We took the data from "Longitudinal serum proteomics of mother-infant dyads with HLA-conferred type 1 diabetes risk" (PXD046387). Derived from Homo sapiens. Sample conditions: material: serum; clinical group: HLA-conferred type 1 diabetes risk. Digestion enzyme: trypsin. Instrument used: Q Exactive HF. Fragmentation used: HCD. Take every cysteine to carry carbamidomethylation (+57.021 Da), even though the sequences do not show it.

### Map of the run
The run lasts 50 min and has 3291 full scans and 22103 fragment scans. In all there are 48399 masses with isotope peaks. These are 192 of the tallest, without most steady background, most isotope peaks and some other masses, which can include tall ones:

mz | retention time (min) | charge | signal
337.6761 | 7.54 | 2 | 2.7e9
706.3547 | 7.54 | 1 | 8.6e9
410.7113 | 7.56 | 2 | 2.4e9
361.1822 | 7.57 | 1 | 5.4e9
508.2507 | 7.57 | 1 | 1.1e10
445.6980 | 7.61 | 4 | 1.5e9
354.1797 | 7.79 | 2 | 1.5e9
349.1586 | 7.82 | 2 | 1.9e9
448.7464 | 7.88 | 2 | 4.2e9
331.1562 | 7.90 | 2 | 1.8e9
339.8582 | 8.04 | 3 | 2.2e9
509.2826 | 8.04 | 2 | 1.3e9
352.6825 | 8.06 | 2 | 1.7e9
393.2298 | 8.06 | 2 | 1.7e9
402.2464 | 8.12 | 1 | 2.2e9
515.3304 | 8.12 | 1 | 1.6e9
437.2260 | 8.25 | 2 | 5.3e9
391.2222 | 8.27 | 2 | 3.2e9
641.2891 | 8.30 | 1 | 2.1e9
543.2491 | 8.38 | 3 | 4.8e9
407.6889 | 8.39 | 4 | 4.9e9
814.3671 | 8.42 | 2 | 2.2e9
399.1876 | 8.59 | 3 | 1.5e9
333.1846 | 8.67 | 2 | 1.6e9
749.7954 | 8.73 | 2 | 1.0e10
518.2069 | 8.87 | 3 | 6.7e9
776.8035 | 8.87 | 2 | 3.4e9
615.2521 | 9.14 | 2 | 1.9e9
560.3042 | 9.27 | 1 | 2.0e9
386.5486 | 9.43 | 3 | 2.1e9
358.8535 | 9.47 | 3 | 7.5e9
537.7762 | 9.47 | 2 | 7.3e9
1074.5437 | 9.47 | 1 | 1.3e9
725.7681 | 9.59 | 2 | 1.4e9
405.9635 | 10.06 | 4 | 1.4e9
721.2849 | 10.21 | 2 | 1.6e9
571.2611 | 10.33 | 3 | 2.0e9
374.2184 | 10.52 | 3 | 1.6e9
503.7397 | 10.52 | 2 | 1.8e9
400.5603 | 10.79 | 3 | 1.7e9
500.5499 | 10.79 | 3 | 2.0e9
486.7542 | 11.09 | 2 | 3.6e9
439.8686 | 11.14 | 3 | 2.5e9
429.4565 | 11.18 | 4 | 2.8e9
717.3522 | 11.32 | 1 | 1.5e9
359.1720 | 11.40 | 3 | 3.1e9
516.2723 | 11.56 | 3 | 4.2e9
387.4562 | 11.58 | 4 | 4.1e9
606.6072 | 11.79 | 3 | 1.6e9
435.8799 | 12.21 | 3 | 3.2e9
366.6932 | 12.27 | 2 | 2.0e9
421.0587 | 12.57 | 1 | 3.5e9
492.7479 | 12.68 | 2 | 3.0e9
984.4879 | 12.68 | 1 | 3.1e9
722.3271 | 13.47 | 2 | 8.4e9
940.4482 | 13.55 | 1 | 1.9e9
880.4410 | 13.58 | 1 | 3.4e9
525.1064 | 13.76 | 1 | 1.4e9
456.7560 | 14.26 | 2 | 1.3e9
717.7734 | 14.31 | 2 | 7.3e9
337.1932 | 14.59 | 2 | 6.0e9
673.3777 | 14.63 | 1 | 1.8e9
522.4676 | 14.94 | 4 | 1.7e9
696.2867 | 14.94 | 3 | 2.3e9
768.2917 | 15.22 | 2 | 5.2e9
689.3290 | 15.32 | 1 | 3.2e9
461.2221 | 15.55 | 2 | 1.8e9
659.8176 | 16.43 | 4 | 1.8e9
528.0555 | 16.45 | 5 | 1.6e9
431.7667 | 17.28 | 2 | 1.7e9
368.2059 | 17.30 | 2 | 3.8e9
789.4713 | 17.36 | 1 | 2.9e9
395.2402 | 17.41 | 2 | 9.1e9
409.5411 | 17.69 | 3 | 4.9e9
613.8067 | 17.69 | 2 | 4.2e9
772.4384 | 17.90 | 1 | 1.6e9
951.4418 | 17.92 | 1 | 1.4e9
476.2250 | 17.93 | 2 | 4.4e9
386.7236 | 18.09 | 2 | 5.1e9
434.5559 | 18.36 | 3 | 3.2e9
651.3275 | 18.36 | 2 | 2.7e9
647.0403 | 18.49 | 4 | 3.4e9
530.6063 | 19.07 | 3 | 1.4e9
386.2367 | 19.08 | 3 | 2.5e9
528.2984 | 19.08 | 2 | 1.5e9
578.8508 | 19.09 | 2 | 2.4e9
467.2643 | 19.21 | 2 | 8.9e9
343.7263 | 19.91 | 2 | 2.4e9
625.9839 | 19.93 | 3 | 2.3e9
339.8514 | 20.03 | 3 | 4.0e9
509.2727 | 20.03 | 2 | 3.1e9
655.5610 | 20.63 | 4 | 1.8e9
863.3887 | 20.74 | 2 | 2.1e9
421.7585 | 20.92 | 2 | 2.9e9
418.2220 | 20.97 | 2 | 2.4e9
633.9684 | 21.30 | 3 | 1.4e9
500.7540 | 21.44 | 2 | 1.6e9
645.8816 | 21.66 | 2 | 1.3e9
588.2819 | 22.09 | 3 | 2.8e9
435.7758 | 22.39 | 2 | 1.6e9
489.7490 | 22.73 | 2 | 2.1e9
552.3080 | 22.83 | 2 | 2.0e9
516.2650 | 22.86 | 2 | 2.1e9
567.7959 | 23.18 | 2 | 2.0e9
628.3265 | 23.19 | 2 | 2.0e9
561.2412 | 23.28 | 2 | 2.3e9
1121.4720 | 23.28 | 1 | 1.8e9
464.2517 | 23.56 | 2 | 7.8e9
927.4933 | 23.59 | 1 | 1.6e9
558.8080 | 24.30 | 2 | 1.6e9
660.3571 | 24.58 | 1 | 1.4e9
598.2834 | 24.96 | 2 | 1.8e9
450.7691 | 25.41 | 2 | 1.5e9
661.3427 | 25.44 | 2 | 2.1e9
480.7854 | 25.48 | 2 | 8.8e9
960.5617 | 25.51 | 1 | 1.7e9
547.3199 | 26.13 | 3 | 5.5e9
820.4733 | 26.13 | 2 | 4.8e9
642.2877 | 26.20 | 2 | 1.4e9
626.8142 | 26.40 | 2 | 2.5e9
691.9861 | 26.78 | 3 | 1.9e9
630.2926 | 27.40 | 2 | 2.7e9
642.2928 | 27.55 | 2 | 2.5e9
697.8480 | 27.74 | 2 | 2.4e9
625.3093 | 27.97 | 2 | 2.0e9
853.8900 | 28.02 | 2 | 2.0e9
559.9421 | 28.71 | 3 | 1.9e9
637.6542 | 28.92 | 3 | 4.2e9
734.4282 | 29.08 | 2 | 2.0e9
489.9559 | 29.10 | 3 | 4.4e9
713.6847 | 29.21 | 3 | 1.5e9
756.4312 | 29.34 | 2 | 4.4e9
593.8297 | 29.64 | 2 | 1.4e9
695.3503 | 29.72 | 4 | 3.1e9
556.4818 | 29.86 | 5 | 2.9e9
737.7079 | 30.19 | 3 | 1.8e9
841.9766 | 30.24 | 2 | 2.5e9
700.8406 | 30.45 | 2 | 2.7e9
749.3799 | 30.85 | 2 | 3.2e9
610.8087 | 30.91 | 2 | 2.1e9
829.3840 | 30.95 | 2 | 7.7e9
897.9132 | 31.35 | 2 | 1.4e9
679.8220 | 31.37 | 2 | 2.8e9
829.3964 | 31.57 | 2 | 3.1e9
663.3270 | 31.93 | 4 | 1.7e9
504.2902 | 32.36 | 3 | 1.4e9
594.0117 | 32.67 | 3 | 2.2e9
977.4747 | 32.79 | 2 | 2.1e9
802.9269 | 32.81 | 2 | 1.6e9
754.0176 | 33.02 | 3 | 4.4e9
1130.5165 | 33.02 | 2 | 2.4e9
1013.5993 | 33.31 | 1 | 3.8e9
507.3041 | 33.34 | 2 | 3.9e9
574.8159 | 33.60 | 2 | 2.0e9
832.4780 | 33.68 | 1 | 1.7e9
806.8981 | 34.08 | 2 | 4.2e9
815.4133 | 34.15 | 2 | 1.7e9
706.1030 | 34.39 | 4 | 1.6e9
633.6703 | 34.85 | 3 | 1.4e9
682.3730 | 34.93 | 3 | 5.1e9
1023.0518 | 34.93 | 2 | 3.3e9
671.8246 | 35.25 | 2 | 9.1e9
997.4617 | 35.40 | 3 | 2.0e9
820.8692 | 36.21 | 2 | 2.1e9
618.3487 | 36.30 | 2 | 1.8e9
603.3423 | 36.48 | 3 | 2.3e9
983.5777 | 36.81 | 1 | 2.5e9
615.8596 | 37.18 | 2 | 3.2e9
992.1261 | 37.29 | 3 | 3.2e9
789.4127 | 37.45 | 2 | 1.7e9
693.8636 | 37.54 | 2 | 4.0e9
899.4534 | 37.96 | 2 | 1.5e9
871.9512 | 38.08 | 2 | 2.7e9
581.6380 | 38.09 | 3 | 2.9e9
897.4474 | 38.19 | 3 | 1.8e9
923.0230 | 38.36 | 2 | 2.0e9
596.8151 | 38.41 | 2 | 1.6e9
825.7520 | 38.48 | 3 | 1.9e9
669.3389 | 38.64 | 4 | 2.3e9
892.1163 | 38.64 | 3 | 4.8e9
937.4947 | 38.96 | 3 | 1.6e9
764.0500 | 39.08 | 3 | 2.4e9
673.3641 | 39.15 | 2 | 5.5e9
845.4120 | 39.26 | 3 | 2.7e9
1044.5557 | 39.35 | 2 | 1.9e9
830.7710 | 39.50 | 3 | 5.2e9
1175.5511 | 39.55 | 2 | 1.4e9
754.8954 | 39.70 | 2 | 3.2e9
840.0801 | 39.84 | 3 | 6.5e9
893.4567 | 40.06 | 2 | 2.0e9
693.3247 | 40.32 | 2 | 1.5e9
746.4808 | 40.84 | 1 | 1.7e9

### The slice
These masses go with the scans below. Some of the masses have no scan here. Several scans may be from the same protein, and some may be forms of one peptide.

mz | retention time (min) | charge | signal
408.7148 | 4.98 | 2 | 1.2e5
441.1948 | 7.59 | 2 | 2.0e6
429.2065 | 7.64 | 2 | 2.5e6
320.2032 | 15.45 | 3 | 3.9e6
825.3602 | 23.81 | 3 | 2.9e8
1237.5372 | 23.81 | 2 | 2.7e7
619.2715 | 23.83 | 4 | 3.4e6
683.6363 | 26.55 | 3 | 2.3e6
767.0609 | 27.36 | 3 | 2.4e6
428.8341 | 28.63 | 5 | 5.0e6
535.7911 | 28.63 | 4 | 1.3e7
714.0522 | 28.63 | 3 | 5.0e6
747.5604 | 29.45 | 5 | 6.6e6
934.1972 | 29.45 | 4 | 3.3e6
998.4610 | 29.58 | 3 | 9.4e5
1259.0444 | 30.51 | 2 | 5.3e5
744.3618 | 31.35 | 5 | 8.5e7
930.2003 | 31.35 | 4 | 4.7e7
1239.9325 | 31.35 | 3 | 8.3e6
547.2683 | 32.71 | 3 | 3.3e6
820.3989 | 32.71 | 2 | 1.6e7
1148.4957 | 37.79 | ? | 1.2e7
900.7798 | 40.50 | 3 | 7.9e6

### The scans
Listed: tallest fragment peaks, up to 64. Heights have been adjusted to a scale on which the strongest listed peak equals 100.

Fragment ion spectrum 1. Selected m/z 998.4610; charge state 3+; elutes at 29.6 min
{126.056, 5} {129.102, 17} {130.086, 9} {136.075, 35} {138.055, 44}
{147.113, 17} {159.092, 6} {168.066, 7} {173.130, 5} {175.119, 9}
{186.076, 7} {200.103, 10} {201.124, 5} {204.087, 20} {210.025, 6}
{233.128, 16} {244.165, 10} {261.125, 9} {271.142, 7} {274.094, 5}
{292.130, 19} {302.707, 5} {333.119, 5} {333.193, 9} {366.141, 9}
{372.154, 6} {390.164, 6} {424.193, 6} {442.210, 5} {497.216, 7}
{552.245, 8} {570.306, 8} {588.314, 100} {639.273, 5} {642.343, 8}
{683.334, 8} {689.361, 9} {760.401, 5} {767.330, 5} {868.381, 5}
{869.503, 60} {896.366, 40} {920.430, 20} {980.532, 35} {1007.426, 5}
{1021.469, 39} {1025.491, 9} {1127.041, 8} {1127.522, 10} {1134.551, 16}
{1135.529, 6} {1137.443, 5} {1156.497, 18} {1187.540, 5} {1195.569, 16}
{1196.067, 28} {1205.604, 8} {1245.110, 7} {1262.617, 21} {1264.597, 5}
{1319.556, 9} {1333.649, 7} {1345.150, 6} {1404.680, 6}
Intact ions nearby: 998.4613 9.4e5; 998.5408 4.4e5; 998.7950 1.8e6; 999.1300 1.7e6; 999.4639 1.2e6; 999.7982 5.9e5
Plausible peptides:
  VQNHCQEPYYQAAAAGALTCATPGTWK | high
Protein: Complement C1r subcomponent-like protein (C1RL, Q9NZP8)
Ions assigned:
mz,ion
147.113,y1
333.193,y2
588.314,y5
689.361,y6
760.401,y7
920.430,y8
1021.469,y9
1134.551,y10
1205.604,y11
1262.617,y12
1333.649,y13
1404.680,y14
639.273,b5
767.330,b6
896.366,b7
497.216,b8^2
1156.497,b9
1319.556,b10
129.102,y1-H2O
130.086,y1-NH3
570.306,y5-H2O
200.103,internal QA
233.128,internal PY-CO
261.125,internal PY
271.142,internal QAA
292.130,internal YQ
372.154,internal EPY-H2O
390.164,internal EPY
442.210,internal PGTW
552.245,internal PYYQ
136.075,imm(Y)
159.092,imm(W)

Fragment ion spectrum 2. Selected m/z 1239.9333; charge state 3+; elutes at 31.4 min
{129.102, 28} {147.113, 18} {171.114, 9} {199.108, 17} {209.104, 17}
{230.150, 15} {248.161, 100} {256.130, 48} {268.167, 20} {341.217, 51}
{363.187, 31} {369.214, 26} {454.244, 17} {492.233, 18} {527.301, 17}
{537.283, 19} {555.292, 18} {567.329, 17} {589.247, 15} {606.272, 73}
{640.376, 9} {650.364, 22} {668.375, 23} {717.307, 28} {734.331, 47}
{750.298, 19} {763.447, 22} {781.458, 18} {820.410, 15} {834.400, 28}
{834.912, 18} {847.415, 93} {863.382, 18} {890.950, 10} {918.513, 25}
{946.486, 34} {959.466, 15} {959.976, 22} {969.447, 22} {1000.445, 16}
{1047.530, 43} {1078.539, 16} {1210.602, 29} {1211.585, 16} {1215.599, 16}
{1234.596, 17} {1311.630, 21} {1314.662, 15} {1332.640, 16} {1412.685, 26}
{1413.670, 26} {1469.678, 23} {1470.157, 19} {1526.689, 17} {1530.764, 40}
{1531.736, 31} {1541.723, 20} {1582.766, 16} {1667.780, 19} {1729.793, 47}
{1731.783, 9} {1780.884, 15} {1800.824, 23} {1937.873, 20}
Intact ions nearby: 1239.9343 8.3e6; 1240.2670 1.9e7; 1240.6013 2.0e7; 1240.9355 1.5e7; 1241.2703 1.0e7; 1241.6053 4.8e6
Plausible peptides:
  TPGIWLLHCHVTDHIHAGMETTYTVLQNEDTK | high
Protein: Ceruloplasmin (CP, P00450)
Ions assigned:
mz,ion
147.113,y1
248.161,y2
363.187,y3
492.233,y4
606.272,y5
734.331,y6
847.415,y7
946.486,y8
1047.530,y9
1210.602,y10
1311.630,y11
1412.685,y12
1541.723,y13
1729.793,y15
1800.824,y16
1937.873,y17
969.447,y17^2
199.108,b2
256.130,b3
369.214,b4
555.292,b5
668.375,b6
781.458,b7
918.513,b8
1078.539,b9
1215.599,b10
1314.662,b11
1530.764,b13
1667.780,b14
834.400,b14^2
1780.884,b15
890.950,b15^2
959.466,b16^2
129.102,y1-H2O
230.150,y2-H2O
589.247,y5-NH3
717.307,y6-NH3
537.283,b5-H2O
650.364,b6-H2O
763.447,b7-H2O
171.114,a2
341.217,a4
527.301,a5
209.104,internal HA
268.167,internal PGI
454.244,internal PGIW
567.329,internal PGIWL
959.976,b16^2 M+1

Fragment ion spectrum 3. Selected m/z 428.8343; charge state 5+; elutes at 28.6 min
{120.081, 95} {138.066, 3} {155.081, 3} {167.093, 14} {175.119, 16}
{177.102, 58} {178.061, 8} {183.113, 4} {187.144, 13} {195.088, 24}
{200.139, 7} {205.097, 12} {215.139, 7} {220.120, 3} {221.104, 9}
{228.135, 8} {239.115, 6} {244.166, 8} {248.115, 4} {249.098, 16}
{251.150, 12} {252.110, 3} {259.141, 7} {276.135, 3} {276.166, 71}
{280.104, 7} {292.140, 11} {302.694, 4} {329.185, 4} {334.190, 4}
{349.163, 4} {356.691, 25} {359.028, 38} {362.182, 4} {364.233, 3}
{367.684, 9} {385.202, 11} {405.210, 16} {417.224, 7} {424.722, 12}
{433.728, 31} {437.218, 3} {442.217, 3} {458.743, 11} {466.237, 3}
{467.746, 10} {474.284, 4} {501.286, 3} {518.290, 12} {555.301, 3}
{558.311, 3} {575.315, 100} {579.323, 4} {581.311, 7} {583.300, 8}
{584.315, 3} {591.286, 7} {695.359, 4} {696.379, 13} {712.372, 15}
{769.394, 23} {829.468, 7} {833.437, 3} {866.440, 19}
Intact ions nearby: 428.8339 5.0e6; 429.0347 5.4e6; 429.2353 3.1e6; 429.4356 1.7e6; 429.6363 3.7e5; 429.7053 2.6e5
Plausible peptides:
  GFQHLLHTLNLPGHGLETR | high
Protein: Kallistatin (SERPINA4, P29622)
Ions assigned:
mz,ion
175.119,y1
276.166,y2
405.210,y3
518.290,y4
575.315,y5
712.372,y6
356.691,y6^2
769.394,y7
385.202,y7^2
866.440,y8
433.728,y8^2
205.097,b2
583.300,b5
696.379,b6
833.437,b7
417.224,b7^2
467.746,b8^2
581.311,b10^2
579.323,b16^3
259.141,y2-NH3
424.722,y8-H2O^2
458.743,b8-H2O^2
177.102,a2
555.301,a5
155.081,internal PG
167.093,internal GH-CO
187.144,internal TL-CO
195.088,internal GH
200.139,internal LN-CO
215.139,internal TL
221.104,internal HT-H2O
228.135,internal LN
239.115,internal HT
251.150,internal HL
252.110,internal GHG
276.135,internal FQ
292.140,internal PGH
349.163,internal PGHG
364.233,internal HLL
466.237,internal HTLN
591.286,internal PGHGLE
120.081,imm(F)

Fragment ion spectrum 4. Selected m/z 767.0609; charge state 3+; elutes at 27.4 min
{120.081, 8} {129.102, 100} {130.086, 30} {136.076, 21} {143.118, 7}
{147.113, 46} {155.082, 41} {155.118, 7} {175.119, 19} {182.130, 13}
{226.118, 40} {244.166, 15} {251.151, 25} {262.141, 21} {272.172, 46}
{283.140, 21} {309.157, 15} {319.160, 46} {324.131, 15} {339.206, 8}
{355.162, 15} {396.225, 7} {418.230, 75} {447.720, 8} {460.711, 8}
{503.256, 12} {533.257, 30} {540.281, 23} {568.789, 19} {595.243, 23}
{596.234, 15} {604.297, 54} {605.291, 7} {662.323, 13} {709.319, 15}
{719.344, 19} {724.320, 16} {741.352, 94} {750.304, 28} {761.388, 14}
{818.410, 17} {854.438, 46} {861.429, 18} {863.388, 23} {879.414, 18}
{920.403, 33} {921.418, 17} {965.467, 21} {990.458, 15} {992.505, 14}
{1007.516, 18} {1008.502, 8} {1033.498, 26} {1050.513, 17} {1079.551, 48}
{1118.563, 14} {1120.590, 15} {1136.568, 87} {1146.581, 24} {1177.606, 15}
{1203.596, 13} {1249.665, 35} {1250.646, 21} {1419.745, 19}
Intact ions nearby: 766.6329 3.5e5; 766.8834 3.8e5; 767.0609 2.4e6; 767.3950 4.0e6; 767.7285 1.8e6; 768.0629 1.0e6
Plausible peptides:
  (+43.01)-KAEEEHLGILGPQLHADVGDK | fairly high
Protein: Ceruloplasmin (CP, P00450)
Ions assigned:
mz,ion
147.113,y1
262.141,y2
319.160,y3
418.230,y4
533.257,y5
604.297,y6
741.352,y7
854.438,y8
1079.551,y10
540.281,y10^2
1136.568,y11
568.789,y11^2
1249.665,y12
1419.745,y14
1050.513,b9
129.102,y1-H2O
130.086,y1-NH3
724.320,y7-NH3
965.467,y9-NH3
1118.563,y11-H2O
226.118,b2-NH3
355.162,b3-NH3
750.304,b6-NH3
863.388,b7-NH3
920.403,b8-NH3
460.711,b8-NH3^2
1033.498,b9-NH3
1146.581,b10-NH3
1203.596,b11-NH3
761.388,prec-NH3^3
155.082,internal GP
251.151,internal HL
283.140,internal GPQ
324.131,internal HAD
339.206,internal PQL
396.225,internal LGPQ
662.323,internal PQLHAD

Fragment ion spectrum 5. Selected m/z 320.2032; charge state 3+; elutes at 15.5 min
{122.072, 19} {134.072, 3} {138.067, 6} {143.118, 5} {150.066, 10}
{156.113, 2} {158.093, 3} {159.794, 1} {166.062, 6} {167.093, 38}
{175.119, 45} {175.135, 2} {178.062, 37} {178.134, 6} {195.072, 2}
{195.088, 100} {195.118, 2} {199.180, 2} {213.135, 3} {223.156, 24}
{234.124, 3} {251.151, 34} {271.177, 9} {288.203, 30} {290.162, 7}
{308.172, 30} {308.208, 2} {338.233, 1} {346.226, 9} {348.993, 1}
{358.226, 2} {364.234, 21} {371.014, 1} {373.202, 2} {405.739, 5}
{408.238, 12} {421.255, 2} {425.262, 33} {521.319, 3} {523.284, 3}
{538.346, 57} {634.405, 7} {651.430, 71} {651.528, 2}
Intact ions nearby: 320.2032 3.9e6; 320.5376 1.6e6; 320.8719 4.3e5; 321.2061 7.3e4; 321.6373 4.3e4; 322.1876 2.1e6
Plausible peptides:
  LGHLLHIR | high
Protein: Phosphatidylinositol-glycan-specific phospholipase D (GPLD1, P80108)
Ions assigned:
mz,ion
175.119,y1
288.203,y2
425.262,y3
213.135,y3^2
538.346,y4
651.430,y5
308.172,b3
421.255,b4
158.093,y1-NH3
271.177,y2-NH3
408.238,y3-NH3
521.319,y4-NH3
634.405,y5-NH3
290.162,b3-H2O
143.118,a2
167.093,internal GH-CO
195.088,internal GH
223.156,internal HL-CO
251.151,internal HL
364.234,internal HLL

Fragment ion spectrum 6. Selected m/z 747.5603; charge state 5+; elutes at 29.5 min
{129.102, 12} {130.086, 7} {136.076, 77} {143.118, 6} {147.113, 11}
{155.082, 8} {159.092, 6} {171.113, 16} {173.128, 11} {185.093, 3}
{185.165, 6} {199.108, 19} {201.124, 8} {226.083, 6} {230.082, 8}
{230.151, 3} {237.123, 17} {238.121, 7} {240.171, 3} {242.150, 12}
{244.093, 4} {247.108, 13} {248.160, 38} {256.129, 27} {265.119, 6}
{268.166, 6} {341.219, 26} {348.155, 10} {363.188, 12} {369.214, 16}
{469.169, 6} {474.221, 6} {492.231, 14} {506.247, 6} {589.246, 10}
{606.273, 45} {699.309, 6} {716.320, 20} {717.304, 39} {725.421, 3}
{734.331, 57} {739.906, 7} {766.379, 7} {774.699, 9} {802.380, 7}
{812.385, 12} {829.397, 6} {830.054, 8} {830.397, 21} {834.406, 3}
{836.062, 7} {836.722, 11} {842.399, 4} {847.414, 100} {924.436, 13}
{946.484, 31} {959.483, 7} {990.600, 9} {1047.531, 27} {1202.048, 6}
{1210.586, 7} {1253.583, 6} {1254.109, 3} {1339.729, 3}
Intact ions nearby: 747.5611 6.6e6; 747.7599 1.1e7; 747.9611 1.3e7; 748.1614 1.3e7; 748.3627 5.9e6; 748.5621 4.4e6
Relative to scan 2, the neutral mass is about 15.99 Da heavier. Shared peaks include scan 2's y3, y4, y5, y6, y7, y8, y9 and y10.
Plausible peptides:
  TPGIWLLHCHVTDHIHAGM(+15.99)ETTYTVLQNEDTK | high
Protein: Ceruloplasmin (CP, P00450)
Ions assigned:
mz,ion
147.113,y1
248.160,y2
363.188,y3
492.231,y4
606.273,y5
734.331,y6
847.414,y7
946.484,y8
1047.531,y9
1210.586,y10
199.108,b2
256.129,b3
369.214,b4
834.406,b14^2
959.483,b16^2
774.699,b20^3
129.102,y1-H2O
130.086,y1-NH3
230.151,y2-H2O
474.221,y4-H2O
589.246,y5-NH3
716.320,y6-H2O
717.304,y6-NH3
829.397,y7-H2O
830.397,y7-NH3
1202.048,y21-NH3^2
238.121,b3-H2O
1253.583,b22-H2O^2
171.113,a2
341.219,a4
155.082,internal PG
173.128,internal VT-CO
201.124,internal VT
226.083,internal NE-H2O
237.123,internal TY-CO
242.150,internal LQ
244.093,internal NE
247.108,internal TY-H2O
265.119,internal TY
268.166,internal PGI
136.076,imm(Y)
159.092,imm(W)

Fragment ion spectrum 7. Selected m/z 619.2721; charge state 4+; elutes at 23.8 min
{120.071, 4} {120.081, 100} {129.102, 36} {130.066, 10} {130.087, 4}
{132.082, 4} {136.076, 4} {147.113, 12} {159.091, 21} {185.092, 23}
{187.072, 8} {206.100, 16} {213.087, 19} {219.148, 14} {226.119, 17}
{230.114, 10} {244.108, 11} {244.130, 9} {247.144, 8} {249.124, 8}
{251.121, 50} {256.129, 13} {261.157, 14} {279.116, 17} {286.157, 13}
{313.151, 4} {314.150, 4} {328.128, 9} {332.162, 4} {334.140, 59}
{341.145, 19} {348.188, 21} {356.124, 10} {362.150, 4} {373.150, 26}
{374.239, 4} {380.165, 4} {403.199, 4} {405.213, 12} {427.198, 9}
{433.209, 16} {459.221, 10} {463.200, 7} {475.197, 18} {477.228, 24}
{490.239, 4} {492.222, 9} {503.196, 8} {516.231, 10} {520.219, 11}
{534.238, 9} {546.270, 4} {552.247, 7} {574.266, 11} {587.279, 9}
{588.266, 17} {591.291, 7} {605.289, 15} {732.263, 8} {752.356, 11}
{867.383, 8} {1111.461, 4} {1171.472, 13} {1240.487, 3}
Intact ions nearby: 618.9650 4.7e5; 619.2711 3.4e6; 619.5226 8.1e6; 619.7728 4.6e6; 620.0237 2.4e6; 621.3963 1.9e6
Plausible peptides:
  MFTTAPDQVDKEDEDFQESNK | high
Protein: Ceruloplasmin (CP, P00450)
Ions assigned:
mz,ion
147.113,y1
261.157,y2
348.188,y3
477.228,y4
605.289,y5
752.356,y6
867.383,y7
1111.461,y9
1240.487,y10
279.116,b2
380.165,b3
552.247,b5
129.102,y1-H2O
130.087,y1-NH3
244.130,y2-NH3
459.221,y4-H2O
230.114,y4-H2O^2
587.279,y5-H2O
588.266,y5-NH3
362.150,b3-H2O
463.200,b4-H2O
534.238,b5-H2O
251.121,a2
185.092,internal PD-CO
213.087,internal PD
249.124,internal FT
341.145,internal PDQ
120.081,imm(F)

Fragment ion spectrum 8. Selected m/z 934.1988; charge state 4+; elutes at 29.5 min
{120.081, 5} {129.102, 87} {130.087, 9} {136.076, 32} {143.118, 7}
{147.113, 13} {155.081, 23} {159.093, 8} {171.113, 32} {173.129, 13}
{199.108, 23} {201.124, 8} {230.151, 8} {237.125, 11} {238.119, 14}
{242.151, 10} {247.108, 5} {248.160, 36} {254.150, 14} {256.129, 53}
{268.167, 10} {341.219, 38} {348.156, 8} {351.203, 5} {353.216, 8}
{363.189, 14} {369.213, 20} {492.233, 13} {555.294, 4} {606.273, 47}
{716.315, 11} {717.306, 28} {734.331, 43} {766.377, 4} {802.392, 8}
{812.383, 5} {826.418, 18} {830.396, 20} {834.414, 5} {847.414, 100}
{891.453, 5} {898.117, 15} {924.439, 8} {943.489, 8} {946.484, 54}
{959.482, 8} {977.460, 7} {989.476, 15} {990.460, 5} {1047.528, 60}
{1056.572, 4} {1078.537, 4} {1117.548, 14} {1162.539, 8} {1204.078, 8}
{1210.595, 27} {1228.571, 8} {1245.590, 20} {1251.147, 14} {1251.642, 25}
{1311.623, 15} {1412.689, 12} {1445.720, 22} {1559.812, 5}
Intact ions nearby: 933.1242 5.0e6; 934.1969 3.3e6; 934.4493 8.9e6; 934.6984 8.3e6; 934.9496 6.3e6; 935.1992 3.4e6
Same neutral mass as scan 6, at another charge and at about the same time. The peaks in common include that scan's y3, y4, y5, y6, y7, y8, y9 and y10.
Plausible peptides:
  TPGIWLLHCHVTDHIHAGM(+15.99)ETTYTVLQNEDTK | high
Protein: Ceruloplasmin (CP, P00450)
Ions assigned:
mz,ion
147.113,y1
248.160,y2
363.189,y3
492.233,y4
606.273,y5
734.331,y6
847.414,y7
946.484,y8
1047.528,y9
1210.595,y10
1412.689,y12
199.108,b2
256.129,b3
369.213,b4
555.294,b5
1078.537,b9
834.414,b14^2
959.482,b16^2
129.102,y1-H2O
130.087,y1-NH3
230.151,y2-H2O
716.315,y6-H2O
717.306,y6-NH3
830.396,y7-NH3
238.119,b3-H2O
351.203,b4-H2O
171.113,a2
341.219,a4
155.081,internal PG
173.129,internal VT-CO
201.124,internal VT
242.151,internal LQ
268.167,internal PGI
136.076,imm(Y)
159.093,imm(W)

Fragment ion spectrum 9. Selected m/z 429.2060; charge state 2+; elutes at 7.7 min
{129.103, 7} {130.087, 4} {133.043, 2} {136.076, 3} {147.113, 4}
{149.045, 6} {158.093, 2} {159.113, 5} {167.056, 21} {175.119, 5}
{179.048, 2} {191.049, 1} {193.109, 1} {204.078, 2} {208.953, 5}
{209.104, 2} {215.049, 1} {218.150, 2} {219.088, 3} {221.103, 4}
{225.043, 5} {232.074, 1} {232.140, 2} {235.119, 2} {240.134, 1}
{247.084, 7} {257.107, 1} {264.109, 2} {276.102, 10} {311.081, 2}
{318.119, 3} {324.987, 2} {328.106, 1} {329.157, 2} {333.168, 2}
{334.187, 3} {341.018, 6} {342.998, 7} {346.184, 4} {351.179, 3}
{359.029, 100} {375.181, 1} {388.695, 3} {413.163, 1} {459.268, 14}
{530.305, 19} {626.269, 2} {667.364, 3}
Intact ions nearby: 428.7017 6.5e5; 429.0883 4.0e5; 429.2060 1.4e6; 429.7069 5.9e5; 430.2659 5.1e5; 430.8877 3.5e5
Plausible peptides:
  (+43.01)-M(+15.99)HAINGR | fairly high
Protein: Ceruloplasmin (CP, P00450)
Ions assigned:
mz,ion
175.119,y1
232.140,y2
346.184,y3
459.268,y4
530.305,y5
667.364,y6
334.187,y6^2
191.049,b1
328.106,b2
626.269,b5
158.093,y1-NH3
329.157,y3-NH3
264.109,b2-CH4SO

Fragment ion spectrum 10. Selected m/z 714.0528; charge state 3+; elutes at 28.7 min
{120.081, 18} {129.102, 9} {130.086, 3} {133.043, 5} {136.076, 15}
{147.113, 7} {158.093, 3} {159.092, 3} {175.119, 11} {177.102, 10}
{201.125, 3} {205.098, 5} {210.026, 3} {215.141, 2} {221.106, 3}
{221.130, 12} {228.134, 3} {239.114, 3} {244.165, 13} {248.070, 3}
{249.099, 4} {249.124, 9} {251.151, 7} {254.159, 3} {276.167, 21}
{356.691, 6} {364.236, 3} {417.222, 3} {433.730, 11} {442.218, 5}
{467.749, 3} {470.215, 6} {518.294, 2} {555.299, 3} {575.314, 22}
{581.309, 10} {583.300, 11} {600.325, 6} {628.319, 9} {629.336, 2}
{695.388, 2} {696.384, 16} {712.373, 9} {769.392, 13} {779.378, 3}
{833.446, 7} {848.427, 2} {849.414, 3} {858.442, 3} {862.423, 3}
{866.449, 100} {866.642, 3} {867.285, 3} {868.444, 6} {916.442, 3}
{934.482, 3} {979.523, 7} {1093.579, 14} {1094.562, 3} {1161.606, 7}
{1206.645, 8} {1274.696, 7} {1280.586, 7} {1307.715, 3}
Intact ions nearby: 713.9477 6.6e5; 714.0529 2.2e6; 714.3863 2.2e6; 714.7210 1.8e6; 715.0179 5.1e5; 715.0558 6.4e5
The same neutral mass as scan 3, at another charge and at about the same time. The peaks in common include that scan's y2, y4, y5, y6, y6^2, y7, y8 and y8^2.
Plausible peptides:
  GFQHLLHTLNLPGHGLETR | high
Protein: Kallistatin (SERPINA4, P29622)
Ions assigned:
mz,ion
175.119,y1
276.167,y2
518.294,y4
575.314,y5
712.373,y6
356.691,y6^2
769.392,y7
866.449,y8
433.730,y8^2
979.523,y9
1093.579,y10
1206.645,y11
1307.715,y12
205.098,b2
470.215,b4
583.300,b5
696.384,b6
833.446,b7
417.222,b7^2
934.482,b8
467.749,b8^2
1161.606,b10
581.309,b10^2
1274.696,b11
158.093,y1-NH3
848.427,y8-H2O
849.414,y8-NH3
629.336,b11-NH3^2
177.102,a2
442.218,a4
215.141,internal TL
228.134,internal LN
239.114,internal HT
251.151,internal HL
364.236,internal HLL
120.081,imm(F)

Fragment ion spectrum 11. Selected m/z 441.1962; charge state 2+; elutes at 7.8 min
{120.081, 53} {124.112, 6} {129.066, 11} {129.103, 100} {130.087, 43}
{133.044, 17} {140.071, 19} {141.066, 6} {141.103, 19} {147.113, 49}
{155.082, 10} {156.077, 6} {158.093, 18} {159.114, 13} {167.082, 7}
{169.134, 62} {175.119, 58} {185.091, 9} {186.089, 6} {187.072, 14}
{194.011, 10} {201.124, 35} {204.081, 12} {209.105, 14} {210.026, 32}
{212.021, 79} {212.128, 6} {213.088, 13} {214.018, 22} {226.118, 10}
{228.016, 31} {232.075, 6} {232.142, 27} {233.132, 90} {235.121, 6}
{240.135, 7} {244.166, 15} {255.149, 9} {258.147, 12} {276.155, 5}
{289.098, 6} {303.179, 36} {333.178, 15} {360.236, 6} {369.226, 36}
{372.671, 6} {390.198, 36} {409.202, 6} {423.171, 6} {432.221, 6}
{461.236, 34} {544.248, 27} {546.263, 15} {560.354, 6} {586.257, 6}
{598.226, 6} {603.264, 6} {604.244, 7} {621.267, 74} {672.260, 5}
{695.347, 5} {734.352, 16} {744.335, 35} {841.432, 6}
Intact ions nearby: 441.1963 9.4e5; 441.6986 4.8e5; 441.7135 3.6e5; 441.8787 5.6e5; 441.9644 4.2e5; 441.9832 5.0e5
Plausible peptides:
  M(+15.99)ICAGGEK | high
Protein: Complement C1s subcomponent (C1S, P09871)
Ions assigned:
mz,ion
147.113,y1
276.155,y2
333.178,y3
390.198,y4
461.236,y5
621.267,y6
734.352,y7
129.103,y1-H2O
130.087,y1-NH3
258.147,y2-H2O
604.244,y6-NH3
233.132,a2
186.089,internal AGG
289.098,internal CAG
133.044,imm(C(cam))

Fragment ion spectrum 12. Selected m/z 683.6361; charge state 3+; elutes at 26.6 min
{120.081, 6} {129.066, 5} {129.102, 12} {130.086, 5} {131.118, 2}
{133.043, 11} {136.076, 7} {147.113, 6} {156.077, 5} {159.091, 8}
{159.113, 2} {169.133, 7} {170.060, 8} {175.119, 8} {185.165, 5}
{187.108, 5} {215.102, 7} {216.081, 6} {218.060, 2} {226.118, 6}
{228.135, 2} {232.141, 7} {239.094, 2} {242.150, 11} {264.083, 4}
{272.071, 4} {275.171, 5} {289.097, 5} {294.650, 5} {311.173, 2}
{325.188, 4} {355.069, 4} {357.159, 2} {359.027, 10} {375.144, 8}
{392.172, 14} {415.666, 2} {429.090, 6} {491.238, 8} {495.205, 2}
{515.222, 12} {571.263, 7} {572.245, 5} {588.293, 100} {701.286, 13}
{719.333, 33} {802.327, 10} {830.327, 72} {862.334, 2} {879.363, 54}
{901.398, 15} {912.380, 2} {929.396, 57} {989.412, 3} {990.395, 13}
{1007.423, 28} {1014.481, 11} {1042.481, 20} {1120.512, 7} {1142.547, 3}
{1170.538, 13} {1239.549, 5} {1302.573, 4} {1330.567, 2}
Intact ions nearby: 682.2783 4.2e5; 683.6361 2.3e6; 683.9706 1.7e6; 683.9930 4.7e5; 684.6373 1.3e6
Plausible peptides:
  DRQDGEEVLQCMPVCGR | high
Protein: Complement C1r subcomponent-like protein (C1RL, Q9NZP8)
Ions assigned:
mz,ion
175.119,y1
232.141,y2
392.172,y3
491.238,y4
588.293,y5
294.650,y5^2
719.333,y6
879.363,y7
1007.423,y8
1120.512,y9
515.222,b4
572.245,b5
701.286,b6
830.327,b7
415.666,b7^2
929.396,b8
1042.481,b9
1170.538,b10
1330.567,b11
375.144,y3-NH3
571.263,y5-NH3
862.334,y7-NH3
990.395,y8-NH3
802.327,a7
901.398,a8
1014.481,a9
1142.547,a10
1302.573,a11
218.060,internal CG
242.150,internal LQ
289.097,internal QC
357.159,internal PVC
133.043,imm(C(cam))

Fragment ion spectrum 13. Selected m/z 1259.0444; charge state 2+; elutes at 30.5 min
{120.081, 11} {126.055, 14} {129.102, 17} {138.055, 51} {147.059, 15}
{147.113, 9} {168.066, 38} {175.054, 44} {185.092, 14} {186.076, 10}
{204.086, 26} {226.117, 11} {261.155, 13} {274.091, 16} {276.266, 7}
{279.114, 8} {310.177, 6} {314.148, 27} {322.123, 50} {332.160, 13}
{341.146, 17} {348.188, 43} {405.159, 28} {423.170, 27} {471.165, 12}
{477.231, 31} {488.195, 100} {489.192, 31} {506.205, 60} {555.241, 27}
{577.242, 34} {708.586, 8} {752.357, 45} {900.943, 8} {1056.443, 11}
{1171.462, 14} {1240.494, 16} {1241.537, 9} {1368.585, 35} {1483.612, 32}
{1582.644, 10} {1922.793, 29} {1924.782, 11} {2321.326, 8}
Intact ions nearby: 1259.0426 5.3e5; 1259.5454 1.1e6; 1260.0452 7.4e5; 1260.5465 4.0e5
Compared with scan 7, the neutral mass is about 43.01 Da heavier. Recurring here: that scan's y1, y2, y3, y4, y6 and y10. Shifted by that mass: scan 7's b2 to 322.123, b3 to 423.170.
Plausible peptides:
  (+43.01)-MFTTAPDQVDKEDEDFQESNK | fairly high
Protein: Ceruloplasmin (CP, P00450)
Ions assigned:
mz,ion
147.113,y1
261.155,y2
348.188,y3
477.231,y4
752.357,y6
1240.494,y10
1368.585,y11
1483.612,y12
175.054,b1
322.123,b2
423.170,b3
129.102,y1-H2O
405.159,b3-H2O
506.205,b4-H2O
577.242,b5-H2O
147.059,a1
341.146,internal PDQ
488.195,internal DKED
555.241,internal PDQVD
120.081,imm(F)

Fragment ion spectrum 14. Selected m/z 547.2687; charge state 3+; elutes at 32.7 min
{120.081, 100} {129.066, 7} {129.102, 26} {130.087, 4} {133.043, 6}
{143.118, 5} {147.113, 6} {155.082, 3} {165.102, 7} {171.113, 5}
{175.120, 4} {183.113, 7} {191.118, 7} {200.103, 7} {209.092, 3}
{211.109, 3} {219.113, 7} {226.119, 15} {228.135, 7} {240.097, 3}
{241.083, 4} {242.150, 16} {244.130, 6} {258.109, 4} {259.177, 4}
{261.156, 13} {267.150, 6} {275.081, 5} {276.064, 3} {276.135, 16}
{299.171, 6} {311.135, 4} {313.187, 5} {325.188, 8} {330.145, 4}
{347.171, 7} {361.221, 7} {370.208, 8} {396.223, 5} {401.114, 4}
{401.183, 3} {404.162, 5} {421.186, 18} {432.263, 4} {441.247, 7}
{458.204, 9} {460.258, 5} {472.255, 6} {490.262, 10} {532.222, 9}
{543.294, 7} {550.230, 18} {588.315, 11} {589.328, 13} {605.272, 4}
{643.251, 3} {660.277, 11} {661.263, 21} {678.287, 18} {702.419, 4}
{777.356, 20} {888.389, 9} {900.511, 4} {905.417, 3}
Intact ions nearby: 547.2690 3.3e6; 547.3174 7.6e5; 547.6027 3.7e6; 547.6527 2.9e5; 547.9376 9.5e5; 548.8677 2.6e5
Plausible peptides:
  AGLQAFFQVQECNK | high
Protein: Ceruloplasmin (CP, P00450)
Ions assigned:
mz,ion
147.113,y1
261.156,y2
421.186,y3
550.230,y4
678.287,y5
777.356,y6
905.417,y7
129.066,b2
242.150,b3
370.208,b4
441.247,b5
588.315,b6
129.102,y1-H2O
130.087,y1-NH3
244.130,y2-NH3
404.162,y3-NH3
532.222,y4-H2O
660.277,y5-H2O
661.263,y5-NH3
888.389,y7-NH3
143.118,internal GL-CO
171.113,internal GL
191.118,internal AF-CO
200.103,internal QA
219.113,internal AF
228.135,internal QV
240.097,internal QE-H2O
258.109,internal QE
275.081,internal CN
276.135,internal FQ
299.171,internal GLQ
313.187,internal LQA
347.171,internal QAF
460.258,internal LQAF
120.081,imm(F)
133.043,imm(C(cam))

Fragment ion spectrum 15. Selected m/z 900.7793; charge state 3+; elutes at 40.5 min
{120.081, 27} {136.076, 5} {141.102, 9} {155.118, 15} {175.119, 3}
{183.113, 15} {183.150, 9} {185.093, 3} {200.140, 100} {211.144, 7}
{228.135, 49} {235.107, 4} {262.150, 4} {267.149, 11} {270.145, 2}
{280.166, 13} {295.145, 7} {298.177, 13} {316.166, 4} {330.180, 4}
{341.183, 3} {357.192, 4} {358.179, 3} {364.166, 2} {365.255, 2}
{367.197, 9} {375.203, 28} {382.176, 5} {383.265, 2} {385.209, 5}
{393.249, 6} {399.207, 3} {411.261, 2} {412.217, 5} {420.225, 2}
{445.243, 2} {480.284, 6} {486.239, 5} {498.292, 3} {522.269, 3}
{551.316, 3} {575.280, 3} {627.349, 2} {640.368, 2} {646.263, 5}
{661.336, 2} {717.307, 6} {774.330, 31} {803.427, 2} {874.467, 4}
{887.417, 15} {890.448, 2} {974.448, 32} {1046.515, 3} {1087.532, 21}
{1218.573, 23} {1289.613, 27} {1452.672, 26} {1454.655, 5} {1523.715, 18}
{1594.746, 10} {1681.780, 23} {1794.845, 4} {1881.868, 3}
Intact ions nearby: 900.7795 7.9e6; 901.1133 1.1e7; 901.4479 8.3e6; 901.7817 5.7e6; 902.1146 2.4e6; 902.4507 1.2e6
Plausible peptides:
  NIFFSPLSISAAYAMLSLGACSHSR | high
Protein: Kallistatin (SERPINA4, P29622)
Ions assigned:
mz,ion
175.119,y1
262.150,y2
399.207,y3
486.239,y4
646.263,y5
717.307,y6
774.330,y7
887.417,y8
974.448,y9
1087.532,y10
1218.573,y11
1289.613,y12
1452.672,y13
1523.715,y14
1594.746,y15
1681.780,y16
1794.845,y17
1881.868,y18
1046.515,y20^2
228.135,b2
375.203,b3
522.269,b4
235.107,y4-NH3^2
357.192,b3-H2O
358.179,b3-NH3
200.140,a2
183.150,internal PL-CO
185.093,internal SP
211.144,internal PL
267.149,internal FF-CO
280.166,internal SPL-H2O
295.145,internal FF
298.177,internal SPL
316.166,internal AML
364.166,internal FFS-H2O
382.176,internal FFS
385.209,internal SPLS
411.261,internal PLSI
445.243,internal FSPL
498.292,internal PLSIS
120.081,imm(F)
136.076,imm(Y)

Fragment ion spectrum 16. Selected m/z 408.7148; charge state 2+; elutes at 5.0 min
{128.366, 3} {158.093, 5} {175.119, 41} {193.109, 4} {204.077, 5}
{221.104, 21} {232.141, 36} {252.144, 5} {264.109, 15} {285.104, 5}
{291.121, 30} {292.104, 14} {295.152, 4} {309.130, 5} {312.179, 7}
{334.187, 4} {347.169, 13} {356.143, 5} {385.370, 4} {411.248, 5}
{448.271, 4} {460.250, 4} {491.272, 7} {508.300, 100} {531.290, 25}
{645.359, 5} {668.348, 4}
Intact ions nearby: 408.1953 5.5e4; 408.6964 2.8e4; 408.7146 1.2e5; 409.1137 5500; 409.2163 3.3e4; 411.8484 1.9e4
Plausible peptides:
  GNHPVHR | high
Protein: Complement C1r subcomponent-like protein (C1RL, Q9NZP8)
Ions assigned:
mz,ion
175.119,y1
312.179,y2
411.248,y3
508.300,y4
645.359,y5
309.130,b3
158.093,y1-NH3
295.152,y2-NH3
491.272,y4-NH3
291.121,b3-H2O
292.104,b3-NH3
334.187,internal HPV

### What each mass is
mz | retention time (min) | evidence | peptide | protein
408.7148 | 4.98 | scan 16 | GNHPVHR | C1RL
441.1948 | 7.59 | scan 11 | M(+15.99)ICAGGEK | C1S
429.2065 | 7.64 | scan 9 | (+43.01)-M(+15.99)HAINGR | CP
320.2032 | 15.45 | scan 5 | LGHLLHIR | GPLD1
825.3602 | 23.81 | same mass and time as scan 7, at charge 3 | MFTTAPDQVDKEDEDFQESNK | CP
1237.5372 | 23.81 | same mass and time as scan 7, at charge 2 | MFTTAPDQVDKEDEDFQESNK | CP
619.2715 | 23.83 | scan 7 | MFTTAPDQVDKEDEDFQESNK | CP
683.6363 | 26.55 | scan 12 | DRQDGEEVLQCMPVCGR | C1RL
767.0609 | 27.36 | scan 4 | (+43.01)-KAEEEHLGILGPQLHADVGDK | CP
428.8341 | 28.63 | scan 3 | GFQHLLHTLNLPGHGLETR | SERPINA4
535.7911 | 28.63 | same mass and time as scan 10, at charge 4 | GFQHLLHTLNLPGHGLETR | SERPINA4
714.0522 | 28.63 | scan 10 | GFQHLLHTLNLPGHGLETR | SERPINA4
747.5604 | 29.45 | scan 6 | TPGIWLLHCHVTDHIHAGM(+15.99)ETTYTVLQNEDTK | CP
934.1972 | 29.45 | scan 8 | TPGIWLLHCHVTDHIHAGM(+15.99)ETTYTVLQNEDTK | CP
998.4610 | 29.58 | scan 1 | VQNHCQEPYYQAAAAGALTCATPGTWK | C1RL
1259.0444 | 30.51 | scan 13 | (+43.01)-MFTTAPDQVDKEDEDFQESNK | CP
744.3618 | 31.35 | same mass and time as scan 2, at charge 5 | TPGIWLLHCHVTDHIHAGMETTYTVLQNEDTK | CP
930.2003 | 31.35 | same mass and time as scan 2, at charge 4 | TPGIWLLHCHVTDHIHAGMETTYTVLQNEDTK | CP
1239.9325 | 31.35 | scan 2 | TPGIWLLHCHVTDHIHAGMETTYTVLQNEDTK | CP
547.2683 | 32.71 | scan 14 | AGLQAFFQVQECNK | CP
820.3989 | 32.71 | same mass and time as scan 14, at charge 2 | AGLQAFFQVQECNK | CP
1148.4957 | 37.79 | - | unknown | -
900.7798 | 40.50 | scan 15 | NIFFSPLSISAAYAMLSLGACSHSR | SERPINA4

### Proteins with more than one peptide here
- Scans 1, 12 and 16: 3 peptides of Complement C1r subcomponent-like protein (C1RL, Q9NZP8). These scans cover residues 191-234 and 315-321 of its 487 residues.
- Scans 2, 4, 6, 7, 8, 9, 13 and 14: 5 peptides of Ceruloplasmin (CP, P00450). These scans cover residues 346-359, 599-619, 799-819, 958-964 and 1032-1063 of its 1065 residues.
- Scans 3, 10 and 15: 2 peptides of Kallistatin (SERPINA4, P29622). These scans cover residues 74-98 and 120-138 of its 427 residues.